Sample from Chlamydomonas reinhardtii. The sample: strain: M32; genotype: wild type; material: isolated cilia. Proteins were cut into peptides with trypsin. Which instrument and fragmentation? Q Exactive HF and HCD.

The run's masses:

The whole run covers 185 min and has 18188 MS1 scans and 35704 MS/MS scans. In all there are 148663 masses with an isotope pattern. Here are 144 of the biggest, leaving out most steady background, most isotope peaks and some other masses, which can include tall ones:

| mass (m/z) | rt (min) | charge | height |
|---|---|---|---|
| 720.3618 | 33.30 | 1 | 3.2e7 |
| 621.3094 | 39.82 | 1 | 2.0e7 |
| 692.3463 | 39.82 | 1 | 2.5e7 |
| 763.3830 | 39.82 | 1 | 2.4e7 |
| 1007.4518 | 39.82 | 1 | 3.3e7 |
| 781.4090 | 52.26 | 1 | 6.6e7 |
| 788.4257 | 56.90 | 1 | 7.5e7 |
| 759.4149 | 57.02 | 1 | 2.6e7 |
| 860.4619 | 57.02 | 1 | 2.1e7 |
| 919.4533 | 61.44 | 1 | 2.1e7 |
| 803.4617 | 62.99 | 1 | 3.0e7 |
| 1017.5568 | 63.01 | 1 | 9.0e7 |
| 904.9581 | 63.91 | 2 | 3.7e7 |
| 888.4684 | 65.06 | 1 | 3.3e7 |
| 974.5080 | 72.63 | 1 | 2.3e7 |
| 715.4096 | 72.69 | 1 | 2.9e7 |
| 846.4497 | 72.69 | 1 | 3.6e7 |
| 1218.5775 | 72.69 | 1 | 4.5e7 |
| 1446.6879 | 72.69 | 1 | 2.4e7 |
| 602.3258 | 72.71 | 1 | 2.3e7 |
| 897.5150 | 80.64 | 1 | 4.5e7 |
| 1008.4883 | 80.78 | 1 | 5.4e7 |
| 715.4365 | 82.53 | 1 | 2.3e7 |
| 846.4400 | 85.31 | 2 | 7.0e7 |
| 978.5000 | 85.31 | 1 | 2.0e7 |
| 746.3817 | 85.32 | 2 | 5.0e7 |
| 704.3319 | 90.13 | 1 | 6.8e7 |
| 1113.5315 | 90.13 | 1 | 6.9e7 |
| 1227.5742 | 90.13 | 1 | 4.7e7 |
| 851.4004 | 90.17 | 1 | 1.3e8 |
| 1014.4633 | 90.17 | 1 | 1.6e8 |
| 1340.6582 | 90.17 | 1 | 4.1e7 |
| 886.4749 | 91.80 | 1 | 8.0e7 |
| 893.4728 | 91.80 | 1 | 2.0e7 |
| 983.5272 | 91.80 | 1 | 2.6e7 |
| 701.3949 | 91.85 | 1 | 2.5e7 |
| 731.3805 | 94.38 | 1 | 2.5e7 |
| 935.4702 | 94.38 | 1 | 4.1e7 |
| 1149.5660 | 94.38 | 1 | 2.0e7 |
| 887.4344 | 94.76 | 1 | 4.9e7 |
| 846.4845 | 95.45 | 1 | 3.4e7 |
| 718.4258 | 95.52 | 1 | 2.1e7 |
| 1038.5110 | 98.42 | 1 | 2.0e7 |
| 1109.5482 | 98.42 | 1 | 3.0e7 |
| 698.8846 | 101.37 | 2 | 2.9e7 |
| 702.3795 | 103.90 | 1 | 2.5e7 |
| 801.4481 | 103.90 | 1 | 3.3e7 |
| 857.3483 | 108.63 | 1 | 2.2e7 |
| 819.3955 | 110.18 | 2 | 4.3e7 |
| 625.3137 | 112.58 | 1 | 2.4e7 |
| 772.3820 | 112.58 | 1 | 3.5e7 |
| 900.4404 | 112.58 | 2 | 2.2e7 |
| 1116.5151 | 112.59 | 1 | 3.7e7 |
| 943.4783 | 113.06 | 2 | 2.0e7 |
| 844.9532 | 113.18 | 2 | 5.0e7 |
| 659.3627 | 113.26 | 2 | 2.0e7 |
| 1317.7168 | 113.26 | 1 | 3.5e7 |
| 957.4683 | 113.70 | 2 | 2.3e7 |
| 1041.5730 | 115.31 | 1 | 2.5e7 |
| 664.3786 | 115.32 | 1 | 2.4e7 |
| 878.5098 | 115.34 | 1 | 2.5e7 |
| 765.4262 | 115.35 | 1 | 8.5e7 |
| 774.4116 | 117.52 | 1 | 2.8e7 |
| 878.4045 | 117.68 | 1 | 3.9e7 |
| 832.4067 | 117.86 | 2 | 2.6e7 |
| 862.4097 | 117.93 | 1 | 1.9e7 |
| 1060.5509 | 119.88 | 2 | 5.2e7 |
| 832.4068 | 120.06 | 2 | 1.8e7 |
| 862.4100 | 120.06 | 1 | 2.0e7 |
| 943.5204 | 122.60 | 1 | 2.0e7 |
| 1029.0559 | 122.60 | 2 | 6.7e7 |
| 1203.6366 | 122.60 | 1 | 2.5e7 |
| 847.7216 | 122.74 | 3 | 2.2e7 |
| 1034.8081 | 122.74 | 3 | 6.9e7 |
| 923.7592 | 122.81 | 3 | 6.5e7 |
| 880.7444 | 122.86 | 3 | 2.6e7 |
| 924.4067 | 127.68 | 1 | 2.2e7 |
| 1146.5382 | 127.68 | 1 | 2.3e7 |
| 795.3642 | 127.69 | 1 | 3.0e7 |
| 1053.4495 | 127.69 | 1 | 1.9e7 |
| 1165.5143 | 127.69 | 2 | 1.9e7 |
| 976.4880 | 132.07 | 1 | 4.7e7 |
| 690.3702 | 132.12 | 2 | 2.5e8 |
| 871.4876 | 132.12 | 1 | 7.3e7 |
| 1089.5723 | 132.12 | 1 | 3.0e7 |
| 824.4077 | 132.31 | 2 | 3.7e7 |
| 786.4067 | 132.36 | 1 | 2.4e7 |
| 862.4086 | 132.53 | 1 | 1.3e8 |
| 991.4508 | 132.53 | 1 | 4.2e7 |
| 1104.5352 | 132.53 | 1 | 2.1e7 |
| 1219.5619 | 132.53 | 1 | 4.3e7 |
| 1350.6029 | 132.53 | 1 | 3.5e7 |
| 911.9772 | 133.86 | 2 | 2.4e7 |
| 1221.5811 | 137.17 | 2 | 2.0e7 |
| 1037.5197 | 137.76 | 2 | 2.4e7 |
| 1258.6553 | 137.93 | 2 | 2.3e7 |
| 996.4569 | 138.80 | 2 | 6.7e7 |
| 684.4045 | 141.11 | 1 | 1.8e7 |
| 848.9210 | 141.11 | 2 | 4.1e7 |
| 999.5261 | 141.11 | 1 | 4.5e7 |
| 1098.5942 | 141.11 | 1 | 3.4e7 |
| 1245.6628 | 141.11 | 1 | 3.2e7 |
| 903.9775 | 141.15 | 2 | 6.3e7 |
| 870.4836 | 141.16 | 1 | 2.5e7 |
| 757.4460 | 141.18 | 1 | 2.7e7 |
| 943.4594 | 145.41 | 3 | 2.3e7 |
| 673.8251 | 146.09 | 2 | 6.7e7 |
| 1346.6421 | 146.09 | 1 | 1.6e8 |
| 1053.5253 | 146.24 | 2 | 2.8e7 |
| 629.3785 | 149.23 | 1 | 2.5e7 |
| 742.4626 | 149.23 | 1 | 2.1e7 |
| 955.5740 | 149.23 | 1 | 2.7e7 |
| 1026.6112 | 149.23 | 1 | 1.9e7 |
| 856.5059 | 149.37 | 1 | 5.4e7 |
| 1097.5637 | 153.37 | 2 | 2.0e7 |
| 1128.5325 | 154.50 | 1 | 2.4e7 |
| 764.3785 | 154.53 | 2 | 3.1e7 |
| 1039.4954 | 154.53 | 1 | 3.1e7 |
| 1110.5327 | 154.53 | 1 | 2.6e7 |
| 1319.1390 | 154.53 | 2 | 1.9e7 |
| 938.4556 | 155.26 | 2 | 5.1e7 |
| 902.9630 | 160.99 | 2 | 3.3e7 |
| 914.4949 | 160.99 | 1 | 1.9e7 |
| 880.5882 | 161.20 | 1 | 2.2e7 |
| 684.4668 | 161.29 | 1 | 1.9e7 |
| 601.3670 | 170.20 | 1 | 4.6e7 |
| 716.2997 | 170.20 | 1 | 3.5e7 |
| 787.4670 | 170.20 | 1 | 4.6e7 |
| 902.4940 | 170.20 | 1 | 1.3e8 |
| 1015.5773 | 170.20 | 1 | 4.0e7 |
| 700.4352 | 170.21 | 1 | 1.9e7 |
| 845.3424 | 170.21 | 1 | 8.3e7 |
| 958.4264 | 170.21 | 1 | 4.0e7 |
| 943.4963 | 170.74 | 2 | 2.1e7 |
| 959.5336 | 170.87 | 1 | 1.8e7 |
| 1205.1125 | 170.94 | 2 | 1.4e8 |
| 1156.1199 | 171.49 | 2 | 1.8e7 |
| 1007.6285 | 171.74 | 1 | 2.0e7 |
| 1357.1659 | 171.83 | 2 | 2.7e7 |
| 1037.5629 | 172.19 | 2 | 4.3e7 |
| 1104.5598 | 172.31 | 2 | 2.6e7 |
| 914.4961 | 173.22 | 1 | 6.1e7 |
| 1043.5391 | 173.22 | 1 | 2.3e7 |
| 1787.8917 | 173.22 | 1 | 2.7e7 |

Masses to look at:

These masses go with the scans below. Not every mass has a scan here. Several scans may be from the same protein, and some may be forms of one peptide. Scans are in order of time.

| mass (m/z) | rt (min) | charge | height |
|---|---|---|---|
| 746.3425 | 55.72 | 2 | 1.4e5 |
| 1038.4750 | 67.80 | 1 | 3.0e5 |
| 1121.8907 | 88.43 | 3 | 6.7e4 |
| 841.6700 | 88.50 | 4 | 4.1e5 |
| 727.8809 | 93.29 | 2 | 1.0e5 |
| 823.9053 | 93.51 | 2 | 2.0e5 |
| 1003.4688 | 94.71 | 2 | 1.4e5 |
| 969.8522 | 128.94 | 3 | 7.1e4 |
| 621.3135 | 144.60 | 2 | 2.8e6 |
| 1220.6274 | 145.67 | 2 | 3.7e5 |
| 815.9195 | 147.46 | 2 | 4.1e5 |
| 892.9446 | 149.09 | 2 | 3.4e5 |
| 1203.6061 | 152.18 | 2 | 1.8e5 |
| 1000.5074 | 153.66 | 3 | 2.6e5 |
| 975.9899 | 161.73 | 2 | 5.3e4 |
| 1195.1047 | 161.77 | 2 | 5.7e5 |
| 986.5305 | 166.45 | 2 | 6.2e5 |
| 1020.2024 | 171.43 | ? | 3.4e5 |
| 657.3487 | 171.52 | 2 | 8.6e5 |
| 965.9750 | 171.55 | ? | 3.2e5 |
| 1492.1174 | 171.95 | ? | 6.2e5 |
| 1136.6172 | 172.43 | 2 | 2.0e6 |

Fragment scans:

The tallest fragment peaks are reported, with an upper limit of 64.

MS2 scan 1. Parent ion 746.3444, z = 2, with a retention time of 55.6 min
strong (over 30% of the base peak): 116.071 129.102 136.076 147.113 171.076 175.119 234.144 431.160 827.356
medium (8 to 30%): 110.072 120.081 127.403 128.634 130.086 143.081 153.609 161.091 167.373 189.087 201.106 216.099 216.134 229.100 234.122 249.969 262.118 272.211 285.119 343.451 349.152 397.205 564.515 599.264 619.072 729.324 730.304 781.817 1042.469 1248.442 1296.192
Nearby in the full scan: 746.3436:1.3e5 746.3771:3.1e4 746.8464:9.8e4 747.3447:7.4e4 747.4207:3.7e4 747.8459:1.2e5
Rank 1: STNFSKPMSDYSK
How sure: 99%
Assigned peaks:
immonium F 120.081
y1-H2O 129.102
y1-NH3 130.086
immonium Y 136.076
y1 147.113
a2 161.091
b2-H2O 171.076
b2 189.087
y2-H2O 216.134
y2 234.144
b3-H2O 285.119
y3 397.205
int(PMSD) 431.160
y5 599.264
y6 730.304
y7 827.356

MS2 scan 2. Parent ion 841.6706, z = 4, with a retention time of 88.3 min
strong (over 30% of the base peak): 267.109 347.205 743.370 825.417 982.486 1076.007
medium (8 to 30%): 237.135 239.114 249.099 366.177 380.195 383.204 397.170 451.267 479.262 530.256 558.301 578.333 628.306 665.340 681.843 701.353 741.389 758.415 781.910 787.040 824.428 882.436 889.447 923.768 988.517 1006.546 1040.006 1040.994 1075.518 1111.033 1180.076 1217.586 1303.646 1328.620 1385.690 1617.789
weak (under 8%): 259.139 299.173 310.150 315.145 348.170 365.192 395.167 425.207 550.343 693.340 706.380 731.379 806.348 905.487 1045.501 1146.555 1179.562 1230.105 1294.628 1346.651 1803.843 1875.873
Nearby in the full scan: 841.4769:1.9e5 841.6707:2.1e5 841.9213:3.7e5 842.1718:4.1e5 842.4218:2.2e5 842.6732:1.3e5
Rank 1: VIEHVQAQTHAADWQSTVQATYRPPSDATR
How sure: 99%
Assigned peaks:
int(HV) 237.135
int(TH) 239.114
int(EH-H2O) 249.099
y2-NH3 259.139
int(EH) 267.109
int(VQA) 299.173
int(THA) 310.150
y6-NH3 2+ 315.145
y3 347.205
int(EHV-H2O) 348.170
int(HVQ) 365.192
int(EHV) 366.177
int(IEH) 380.195
int(HAAD) 395.167
int(PPSD) 397.170
a4 451.267
b4 479.262
b5 578.333
y6-H2O 628.306
y12 2+ 681.843
y13 2+ 731.379
y7 743.370
y14 2+ 781.910
y15 2+ 825.417
y8-NH3 882.436
y16 2+ 889.447
b8 905.487
y17 2+ 982.486
b9-H2O 988.517
y18 2+ 1040.006
y9-NH3 1045.501
y19 2+ 1075.518
y20 2+ 1111.033
y10-NH3 1146.555
y21 2+ 1179.562
y11-NH3 1217.586

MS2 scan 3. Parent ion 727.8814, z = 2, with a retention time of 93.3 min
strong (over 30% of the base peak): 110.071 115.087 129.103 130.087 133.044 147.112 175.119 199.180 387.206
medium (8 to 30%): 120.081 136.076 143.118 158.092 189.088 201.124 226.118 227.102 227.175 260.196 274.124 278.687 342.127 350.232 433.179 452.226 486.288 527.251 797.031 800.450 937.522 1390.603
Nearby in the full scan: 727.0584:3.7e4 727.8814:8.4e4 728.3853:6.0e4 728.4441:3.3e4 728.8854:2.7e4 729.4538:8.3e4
Rank 1: ILC[+57.0215]MHGGLSPELK
How sure: 99%
Assigned peaks:
immonium H 110.071
y1-H2O 129.103
y1-NH3 130.087
immonium C(cam) 133.044
y1 147.112
a2 199.180
int(LS) 201.124
int(PE) 227.102
b2 227.175
y2 260.196
int(LC[+57.0215]) 274.124
b3 387.206
y4 486.288
y8 800.450

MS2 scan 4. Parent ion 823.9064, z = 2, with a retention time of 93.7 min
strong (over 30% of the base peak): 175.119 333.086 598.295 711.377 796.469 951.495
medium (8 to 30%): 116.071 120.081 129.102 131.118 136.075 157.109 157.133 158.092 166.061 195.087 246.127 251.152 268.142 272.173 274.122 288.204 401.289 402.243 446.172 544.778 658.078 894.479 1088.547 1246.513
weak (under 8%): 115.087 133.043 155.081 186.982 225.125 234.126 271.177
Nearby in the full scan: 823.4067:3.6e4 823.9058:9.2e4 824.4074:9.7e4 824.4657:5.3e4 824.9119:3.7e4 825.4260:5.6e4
Rank 1: IC[+57.0215]GDIHGQYSDLLR
How sure: 99%
Assigned peaks:
immonium C(cam) 133.043
immonium Y 136.075
y1-H2O 157.109
y1-NH3 158.092
y1 175.119
int(HG) 195.087
a2 246.127
int(IH) 251.152
y2-NH3 271.177
b2 274.122
y2 288.204
int(C[+57.0215]GD) 333.086
y3 401.289
b4 446.172
y9 2+ 544.778
y7 894.479
y8 951.495
y9 1088.547
b11 1246.513

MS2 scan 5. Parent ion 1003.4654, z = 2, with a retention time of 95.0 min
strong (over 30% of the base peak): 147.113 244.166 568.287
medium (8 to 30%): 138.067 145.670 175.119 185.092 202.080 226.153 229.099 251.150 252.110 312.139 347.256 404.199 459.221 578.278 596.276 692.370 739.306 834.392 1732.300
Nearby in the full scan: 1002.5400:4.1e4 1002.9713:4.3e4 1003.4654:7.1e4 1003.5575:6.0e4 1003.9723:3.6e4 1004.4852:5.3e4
Rank 1: GSSNLHNFNLSPMTTC[+57.0215]PK as its M+1 isotope
How sure: 35%
Runners-up: GSSNLHNFN[+0.9840]LSPMTTC[+57.0215]PK (30%); GSSNLHN[+0.9840]FNLSPMTTC[+57.0215]PK (20%)
Deamidation and a 13C precursor both add about 1 Da.
Assigned peaks for the first candidate:
y1 147.113
int(SP) 185.092
int(PM) 229.099
y2 244.166
int(LH) 251.150
int(HN) 252.110
y3 404.199
b5 459.221
a6 568.287
b6-H2O 578.278
b6 596.276
y7 834.392

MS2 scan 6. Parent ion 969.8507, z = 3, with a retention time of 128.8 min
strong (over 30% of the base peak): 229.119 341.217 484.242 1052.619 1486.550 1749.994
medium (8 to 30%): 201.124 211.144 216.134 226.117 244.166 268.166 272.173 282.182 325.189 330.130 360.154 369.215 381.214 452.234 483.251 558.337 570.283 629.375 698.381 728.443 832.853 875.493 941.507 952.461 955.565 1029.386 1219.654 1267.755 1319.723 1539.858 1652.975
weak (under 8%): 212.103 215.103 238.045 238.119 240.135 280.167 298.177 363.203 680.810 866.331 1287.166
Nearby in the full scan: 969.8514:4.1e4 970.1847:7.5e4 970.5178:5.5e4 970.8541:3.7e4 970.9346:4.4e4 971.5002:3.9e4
Rank 1: APISTVDDVEMPIGSQSKPQVVAGALAAR
How sure: 90%
Assigned peaks:
int(PIG) 268.166
int(PIS-H2O) 280.167
b3 282.182
int(PIS) 298.177
int(PQV) 325.189
int(VDD) 330.130
a4 341.217
int(GSQS) 360.154
b4 369.215
y6 558.337
y7 629.375
y8 728.443
y18 2+ 875.493
y10 955.565
y11 1052.619
y24 2+ 1219.654
y13 1267.755
b26-H2O 2+ 1287.166
y16 1539.858
y17 1652.975
y18 1749.994

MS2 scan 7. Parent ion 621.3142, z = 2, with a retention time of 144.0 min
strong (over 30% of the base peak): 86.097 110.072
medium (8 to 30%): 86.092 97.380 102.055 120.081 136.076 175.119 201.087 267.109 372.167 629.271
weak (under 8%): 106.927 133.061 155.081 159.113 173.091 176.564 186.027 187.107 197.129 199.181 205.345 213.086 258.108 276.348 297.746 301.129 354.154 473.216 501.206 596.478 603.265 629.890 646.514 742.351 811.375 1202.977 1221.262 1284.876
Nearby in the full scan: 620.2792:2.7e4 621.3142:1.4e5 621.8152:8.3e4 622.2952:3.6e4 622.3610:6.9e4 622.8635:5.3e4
Rank 1: no reliable match

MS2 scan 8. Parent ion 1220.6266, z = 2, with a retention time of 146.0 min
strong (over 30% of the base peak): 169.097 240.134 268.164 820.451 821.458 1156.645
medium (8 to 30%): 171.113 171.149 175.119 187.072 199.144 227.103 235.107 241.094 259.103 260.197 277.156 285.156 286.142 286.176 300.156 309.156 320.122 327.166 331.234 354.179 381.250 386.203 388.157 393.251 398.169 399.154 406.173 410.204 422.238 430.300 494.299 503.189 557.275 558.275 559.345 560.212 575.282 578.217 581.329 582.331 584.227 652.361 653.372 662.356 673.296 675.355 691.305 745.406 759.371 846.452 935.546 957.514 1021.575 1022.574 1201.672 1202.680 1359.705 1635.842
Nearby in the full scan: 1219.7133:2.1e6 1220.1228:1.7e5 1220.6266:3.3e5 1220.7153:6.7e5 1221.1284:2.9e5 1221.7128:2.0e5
Rank 1: IGGGSFGDIYLGTNIQTGEEVAIK as its M+1 isotope
How sure: 90%
Assigned peaks:
b2 171.113
y2 260.197
b4 285.156
y3 331.234
b5-H2O 354.179
y4 430.300
b7-H2O 558.275
y5 559.345
b8-H2O 673.296
b8 691.305
y7 745.406
y8 846.452
y13 1359.705
y15 1635.842

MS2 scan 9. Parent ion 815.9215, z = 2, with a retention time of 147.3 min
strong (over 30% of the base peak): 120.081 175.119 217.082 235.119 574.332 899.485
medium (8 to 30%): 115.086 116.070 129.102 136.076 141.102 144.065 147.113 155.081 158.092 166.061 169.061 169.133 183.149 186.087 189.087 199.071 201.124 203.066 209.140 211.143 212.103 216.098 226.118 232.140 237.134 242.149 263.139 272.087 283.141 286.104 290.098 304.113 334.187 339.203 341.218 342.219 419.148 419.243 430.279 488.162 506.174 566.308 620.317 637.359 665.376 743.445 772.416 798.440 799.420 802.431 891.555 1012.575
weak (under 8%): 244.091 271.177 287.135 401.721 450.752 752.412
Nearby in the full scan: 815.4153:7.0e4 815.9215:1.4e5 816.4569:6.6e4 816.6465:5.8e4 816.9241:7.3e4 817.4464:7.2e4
Rank 1: DTSDSIIPHVFRPF
How sure: 99%
Assigned peaks:
immonium F 120.081
a2 189.087
b2-H2O 199.071
b2 217.082
y2 263.139
int(SDS-H2O) 272.087
b3-H2O 286.104
int(SDS) 290.098
b3 304.113
int(PHV) 334.187
b4 419.148
y3 419.243
b5-H2O 488.162
b5 506.174
y4 566.308
int(PHVFR) 637.359
y5 665.376
y6 802.431
y7 899.485
y8 1012.575

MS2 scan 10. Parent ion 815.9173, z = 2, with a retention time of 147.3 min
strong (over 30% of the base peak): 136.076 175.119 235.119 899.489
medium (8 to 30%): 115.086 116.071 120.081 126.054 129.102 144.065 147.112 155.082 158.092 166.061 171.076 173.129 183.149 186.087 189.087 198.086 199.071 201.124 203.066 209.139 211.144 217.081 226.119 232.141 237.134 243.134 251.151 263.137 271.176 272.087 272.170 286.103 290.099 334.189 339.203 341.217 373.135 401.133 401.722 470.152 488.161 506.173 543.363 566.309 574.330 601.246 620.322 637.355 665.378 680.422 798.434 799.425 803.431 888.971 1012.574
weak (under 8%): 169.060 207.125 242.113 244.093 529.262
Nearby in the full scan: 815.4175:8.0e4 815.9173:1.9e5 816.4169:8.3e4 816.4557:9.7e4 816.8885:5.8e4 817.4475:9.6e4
Same precursor as scan 9 and at about the same time. Shared peaks include that scan's b2, b5, y2, y4, y5, y7 and y8.
Rank 1: DTSDSIIPHVFRPF
How sure: 99%
Assigned peaks:
immonium F 120.081
a2 189.087
b2-H2O 199.071
b2 217.081
y2 263.137
int(SDS-H2O) 272.087
b3-H2O 286.103
int(SDS) 290.099
int(PHV) 334.189
b4-H2O 401.133
b5-H2O 488.161
b5 506.173
y4 566.309
b6-H2O 601.246
int(PHVFR) 637.355
y5 665.378
y7 899.489
y8 1012.574

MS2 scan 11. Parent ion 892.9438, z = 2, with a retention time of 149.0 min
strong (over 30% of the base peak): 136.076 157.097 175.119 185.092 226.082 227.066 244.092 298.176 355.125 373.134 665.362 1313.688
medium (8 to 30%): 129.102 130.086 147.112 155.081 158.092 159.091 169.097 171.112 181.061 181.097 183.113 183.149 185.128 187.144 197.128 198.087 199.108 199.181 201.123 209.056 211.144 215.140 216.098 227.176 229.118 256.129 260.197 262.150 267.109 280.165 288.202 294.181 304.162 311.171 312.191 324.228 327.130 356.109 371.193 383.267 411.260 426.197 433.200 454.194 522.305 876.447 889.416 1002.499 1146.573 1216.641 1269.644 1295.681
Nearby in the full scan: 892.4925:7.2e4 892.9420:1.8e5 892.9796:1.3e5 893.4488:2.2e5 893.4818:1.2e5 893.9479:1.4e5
Rank 1: QDEVPTLIGNWVEER
How sure: 99%
Assigned peaks:
y1-NH3 158.092
immonium W 159.091
int(IG) 171.112
y1 175.119
int(PT-H2O) 181.097
int(TL-CO) 187.144
int(VP) 197.128
int(PT) 199.108
int(LI-CO) 199.181
int(EV-CO) 201.123
int(TL) 215.140
a2 216.098
b2-H2O 226.082
b2-NH3 227.066
int(LI) 227.176
int(EV) 229.118
b2 244.092
int(VPT-H2O) 280.165
int(PTL-H2O) 294.181
int(VPT) 298.176
y2 304.162
int(PTL) 312.191
b3-H2O 355.125
b3-NH3 356.109
b3 373.134
int(VPTL) 411.260
y3 433.200
b4-H2O 454.194
y7 889.416
y8 1002.499
y10 1216.641
y11-H2O 1295.681
y11 1313.688

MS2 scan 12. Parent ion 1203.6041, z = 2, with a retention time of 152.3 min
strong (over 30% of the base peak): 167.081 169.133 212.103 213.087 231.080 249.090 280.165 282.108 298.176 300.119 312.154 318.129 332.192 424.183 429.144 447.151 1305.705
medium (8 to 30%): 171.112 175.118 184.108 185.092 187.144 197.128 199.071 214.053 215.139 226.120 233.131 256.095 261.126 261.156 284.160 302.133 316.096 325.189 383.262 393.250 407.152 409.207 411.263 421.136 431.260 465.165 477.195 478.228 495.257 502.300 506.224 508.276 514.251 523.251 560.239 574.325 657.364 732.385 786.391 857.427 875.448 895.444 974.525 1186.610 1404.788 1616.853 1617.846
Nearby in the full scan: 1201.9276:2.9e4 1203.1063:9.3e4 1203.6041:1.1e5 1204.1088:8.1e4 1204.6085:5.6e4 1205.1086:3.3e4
Rank 1: DTTM[+15.9949]LPNPDVPVTIYTEAVANK as its M+1 isotope
How sure: 95%
Assigned peaks:
b2-H2O 199.071
y2 261.156
int(PVT-H2O) 280.165
int(PVT) 298.176
b3-H2O 300.119
int(TEA) 302.133
int(PDV) 312.154
b3 318.129
int(LPN) 325.189
y3 332.192
int(PDVP) 409.207
int(PVTI) 411.263
int(PNPD) 424.183
y4 431.260
b4-H2O 447.151
b4 465.165
y5 502.300
int(PDVPV) 508.276
b5-CH4SO 514.251
int(PNPDV) 523.251
b5-H2O 560.239
int(PVTIY) 574.325
y7 732.385
y8 895.444
y12 1305.705
y15 1616.853
y15 M+1 1617.846

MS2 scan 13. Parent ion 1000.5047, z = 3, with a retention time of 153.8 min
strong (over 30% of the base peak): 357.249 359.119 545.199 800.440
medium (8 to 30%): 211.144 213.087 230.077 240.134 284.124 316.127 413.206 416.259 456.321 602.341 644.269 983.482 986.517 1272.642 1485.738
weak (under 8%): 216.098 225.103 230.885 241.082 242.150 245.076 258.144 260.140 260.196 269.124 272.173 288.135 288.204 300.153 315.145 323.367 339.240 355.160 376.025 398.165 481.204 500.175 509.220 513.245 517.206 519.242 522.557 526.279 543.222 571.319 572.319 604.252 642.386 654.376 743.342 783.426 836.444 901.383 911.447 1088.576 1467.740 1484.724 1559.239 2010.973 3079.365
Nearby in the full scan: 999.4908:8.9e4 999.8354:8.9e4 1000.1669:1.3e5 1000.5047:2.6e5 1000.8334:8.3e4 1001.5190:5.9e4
Rank 1: AVESGTWEKPVTDLPDANTWPTWGALR as its M+2 isotope
How sure: 90%
Assigned peaks:
y2 288.204
b3 300.153
y4 416.259
y5 602.341
y7 800.440
y8 986.517
y11 1272.642
y13 1484.724
y13 M+1 1485.738

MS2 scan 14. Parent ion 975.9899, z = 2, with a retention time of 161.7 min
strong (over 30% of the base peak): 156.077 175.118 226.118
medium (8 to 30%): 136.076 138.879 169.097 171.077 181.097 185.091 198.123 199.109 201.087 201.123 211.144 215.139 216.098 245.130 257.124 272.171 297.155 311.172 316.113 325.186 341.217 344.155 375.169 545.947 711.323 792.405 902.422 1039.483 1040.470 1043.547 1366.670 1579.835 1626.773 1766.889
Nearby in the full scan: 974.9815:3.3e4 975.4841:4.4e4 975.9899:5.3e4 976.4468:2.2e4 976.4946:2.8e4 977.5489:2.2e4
Rank 1: no reliable match

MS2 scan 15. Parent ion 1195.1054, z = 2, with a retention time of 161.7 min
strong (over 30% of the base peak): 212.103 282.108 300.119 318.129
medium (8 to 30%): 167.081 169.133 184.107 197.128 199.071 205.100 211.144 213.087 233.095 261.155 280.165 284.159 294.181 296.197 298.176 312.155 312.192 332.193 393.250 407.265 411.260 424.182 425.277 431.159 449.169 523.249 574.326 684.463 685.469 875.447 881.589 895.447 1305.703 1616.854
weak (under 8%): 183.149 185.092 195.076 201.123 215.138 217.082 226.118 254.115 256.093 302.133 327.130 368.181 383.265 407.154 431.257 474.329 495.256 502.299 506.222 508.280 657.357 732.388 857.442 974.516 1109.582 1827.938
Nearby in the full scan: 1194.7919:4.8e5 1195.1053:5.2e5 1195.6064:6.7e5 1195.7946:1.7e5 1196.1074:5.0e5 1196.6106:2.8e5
Rank 1: DTTMLPNPDVPVTIYTEAVANK
How sure: 99%
Assigned peaks:
b2-H2O 199.071
b2 217.082
y2 261.155
int(PVT-H2O) 280.165
int(VPV) 296.197
int(PVT) 298.176
b3-H2O 300.119
int(TEA) 302.133
int(PDV) 312.155
b3 318.129
int(NPD) 327.130
y3 332.193
int(PVTI) 411.260
int(PNPD) 424.182
b4-H2O 431.159
y4 431.257
b4 449.169
y5 502.299
int(PDVPV) 508.280
int(PNPDV) 523.249
int(PVTIY) 574.326
y7 732.388
y16-NH3 2+ 857.442
y8 895.447
y10 1109.582
y12 1305.703
y15 1616.854
y17 1827.938

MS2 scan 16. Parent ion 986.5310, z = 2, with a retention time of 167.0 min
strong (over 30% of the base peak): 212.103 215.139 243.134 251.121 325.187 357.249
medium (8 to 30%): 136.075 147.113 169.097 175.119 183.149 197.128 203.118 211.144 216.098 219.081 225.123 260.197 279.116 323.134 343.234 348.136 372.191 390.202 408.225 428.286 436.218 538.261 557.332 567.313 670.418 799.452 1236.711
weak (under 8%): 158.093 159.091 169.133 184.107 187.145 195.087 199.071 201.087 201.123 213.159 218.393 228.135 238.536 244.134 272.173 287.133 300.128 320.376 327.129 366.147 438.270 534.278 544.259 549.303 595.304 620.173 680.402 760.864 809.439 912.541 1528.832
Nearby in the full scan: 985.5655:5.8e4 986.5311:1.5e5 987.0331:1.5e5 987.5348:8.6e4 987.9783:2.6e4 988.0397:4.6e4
Rank 1: EIFMSQPNLLELEAPIK
How sure: 99%
Assigned peaks:
y1 147.113
int(AP) 169.097
int(PI-CO) 183.149
int(PN-CO) 184.107
int(EA) 201.087
int(PI) 211.144
int(PN) 212.103
a2 215.139
int(SQ) 216.098
int(MS) 219.081
b2-H2O 225.123
int(NL) 228.135
b2 243.134
int(FM-CO) 251.121
y2 260.197
int(FM) 279.116
int(PNL) 325.187
int(FMS-H2O) 348.136
y3 357.249
int(FMS) 366.147
b3-H2O 372.191
b3 390.202
y4 428.286
int(PNLL) 438.270
y5 557.332
int(PNLLE) 567.313
y6 670.418
int(PNLLEL) 680.402
y7 799.452
y8 912.541
y11 1236.711

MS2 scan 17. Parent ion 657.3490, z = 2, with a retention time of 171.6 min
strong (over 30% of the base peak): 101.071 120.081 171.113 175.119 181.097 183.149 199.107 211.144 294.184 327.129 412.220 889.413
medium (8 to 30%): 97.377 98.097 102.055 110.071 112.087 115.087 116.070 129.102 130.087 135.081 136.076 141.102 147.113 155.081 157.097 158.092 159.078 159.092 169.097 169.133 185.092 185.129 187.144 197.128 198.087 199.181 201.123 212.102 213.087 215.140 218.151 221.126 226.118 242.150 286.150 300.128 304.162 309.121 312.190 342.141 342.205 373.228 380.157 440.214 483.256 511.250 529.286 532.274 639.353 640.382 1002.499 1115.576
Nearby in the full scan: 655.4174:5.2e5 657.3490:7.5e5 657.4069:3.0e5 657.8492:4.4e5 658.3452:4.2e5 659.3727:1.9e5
Compared with scan 11, the neutral mass is about 471.19 Da lighter. Recurring here: scan 11's y1, y2, y7 and y8.
Rank 1: PTLIGNWVEER
How sure: 99%
Assigned peaks:
immonium E 102.055
immonium R-NH3 112.087
y1-NH3 158.092
immonium W 159.092
a2 171.113
y1 175.119
b2-H2O 181.097
b2 199.107
y2-H2O 286.150
b3-H2O 294.184
y2 304.162
b3 312.190
y4 532.274
y7 889.413
y8 1002.499
y9 1115.576

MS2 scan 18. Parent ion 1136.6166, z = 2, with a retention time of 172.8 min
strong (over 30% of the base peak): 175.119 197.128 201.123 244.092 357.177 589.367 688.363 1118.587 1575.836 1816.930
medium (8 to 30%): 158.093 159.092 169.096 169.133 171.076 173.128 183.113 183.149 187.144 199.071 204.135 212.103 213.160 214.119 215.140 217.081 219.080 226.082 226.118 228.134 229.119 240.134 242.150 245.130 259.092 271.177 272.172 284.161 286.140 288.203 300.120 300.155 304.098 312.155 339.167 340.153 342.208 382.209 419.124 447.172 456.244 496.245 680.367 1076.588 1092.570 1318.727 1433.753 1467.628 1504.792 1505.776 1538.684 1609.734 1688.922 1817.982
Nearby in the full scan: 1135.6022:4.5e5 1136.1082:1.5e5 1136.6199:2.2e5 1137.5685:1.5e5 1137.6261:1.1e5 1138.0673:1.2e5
Rank 1: QDLVGALAADEIASTLDLTSIR
How sure: 99%
Assigned peaks:
y1-NH3 158.093
int(SI-CO) 173.128
y1 175.119
int(SI-H2O) 183.113
int(TL-CO) 187.144
int(TL-H2O) 197.128
int(SI) 201.123
int(LV) 213.160
int(TL) 215.140
b2-H2O 226.082
int(VGA) 228.134
int(DL) 229.119
int(GAL) 242.150
b2 244.092
y2-NH3 271.177
y2 288.203
b3-H2O 339.167
b3-NH3 340.153
b3 357.177
b4 456.244
b5-NH3 496.245
y5 589.367
b7-NH3 680.367
y10 1076.588
y12 1318.727
y13 1433.753
y14 1504.792
y15 1575.836
y16 1688.922
y18 1816.930

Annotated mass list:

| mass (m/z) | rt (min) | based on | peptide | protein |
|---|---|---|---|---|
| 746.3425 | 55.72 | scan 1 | STNFSKPMSDYSK | Uncharacterized protein (A0A2K3E1X6) |
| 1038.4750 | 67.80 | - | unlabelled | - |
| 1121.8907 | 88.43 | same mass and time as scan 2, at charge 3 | VIEHVQAQTHAADWQSTVQATYRPPSDATR | Uncharacterized protein (A0A2K3E1X6) |
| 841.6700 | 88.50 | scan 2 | VIEHVQAQTHAADWQSTVQATYRPPSDATR | Uncharacterized protein (A0A2K3E1X6) |
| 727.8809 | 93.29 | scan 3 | ILC[+57.0215]MHGGLSPELK | Serine/threonine-protein phosphatase (Q9XGU3) |
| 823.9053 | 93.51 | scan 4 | IC[+57.0215]GDIHGQYSDLLR | Serine/threonine-protein phosphatase (Q9XGU3) |
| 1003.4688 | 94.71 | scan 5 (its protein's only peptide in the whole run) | GSSNLHNFNLSPMTTC[+57.0215]PK as its M+1 isotope (uncertain) | DRC6 (rests on one peptide) |
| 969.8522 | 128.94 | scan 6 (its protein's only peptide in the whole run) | APISTVDDVEMPIGSQSKPQVVAGALAAR | EZY7 (rests on one peptide) |
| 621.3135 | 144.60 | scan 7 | unlabelled | - |
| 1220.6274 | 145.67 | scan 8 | IGGGSFGDIYLGTNIQTGEEVAIK as its M+1 isotope | non-specific serine/threonine protein kinase (A8IYG8) |
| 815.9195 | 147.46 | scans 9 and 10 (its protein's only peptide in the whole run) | DTSDSIIPHVFRPF | DRC6 (rests on one peptide) |
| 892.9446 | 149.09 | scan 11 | QDEVPTLIGNWVEER | Uncharacterized protein (A0A2K3E1X6) |
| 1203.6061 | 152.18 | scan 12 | DTTM[+15.9949]LPNPDVPVTIYTEAVANK as its M+1 isotope | Uncharacterized protein (A0A2K3E1X6) |
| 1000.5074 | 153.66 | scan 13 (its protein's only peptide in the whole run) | AVESGTWEKPVTDLPDANTWPTWGALR as its M+2 isotope | DRC6 (rests on one peptide) |
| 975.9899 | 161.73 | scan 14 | unlabelled | - |
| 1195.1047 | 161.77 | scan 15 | DTTMLPNPDVPVTIYTEAVANK | Uncharacterized protein (A0A2K3E1X6) |
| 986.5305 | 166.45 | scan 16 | EIFMSQPNLLELEAPIK | Serine/threonine-protein phosphatase (Q9XGU3) |
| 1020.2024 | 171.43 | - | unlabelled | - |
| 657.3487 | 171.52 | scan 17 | PTLIGNWVEER | Uncharacterized protein (A0A2K3E1X6) |
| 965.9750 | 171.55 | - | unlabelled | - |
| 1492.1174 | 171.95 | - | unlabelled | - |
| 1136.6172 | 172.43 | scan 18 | QDLVGALAADEIASTLDLTSIR | ARL3 |

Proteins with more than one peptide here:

- Scans 1, 2, 11, 12, 15 and 17: 5 peptides of Uncharacterized protein (CHLRE_02g095149v5, A0A2K3E1X6). These scans cover residues 14-28, 70-99, 209-230 and 251-263 of its 268 residues.
- Scans 3, 4 and 16: 3 peptides of Serine/threonine-protein phosphatase (CHLRE_06g292550v5, Q9XGU3). These scans cover residues 41-71 and 166-178 of its 304 residues.
- Scans 5, 9, 10 and 13: 3 peptides of Dynein regulatory complex subunit 6 (DRC6, A8JHD7). These scans cover residues 29-55, 96-113 and 247-260 of its 260 residues.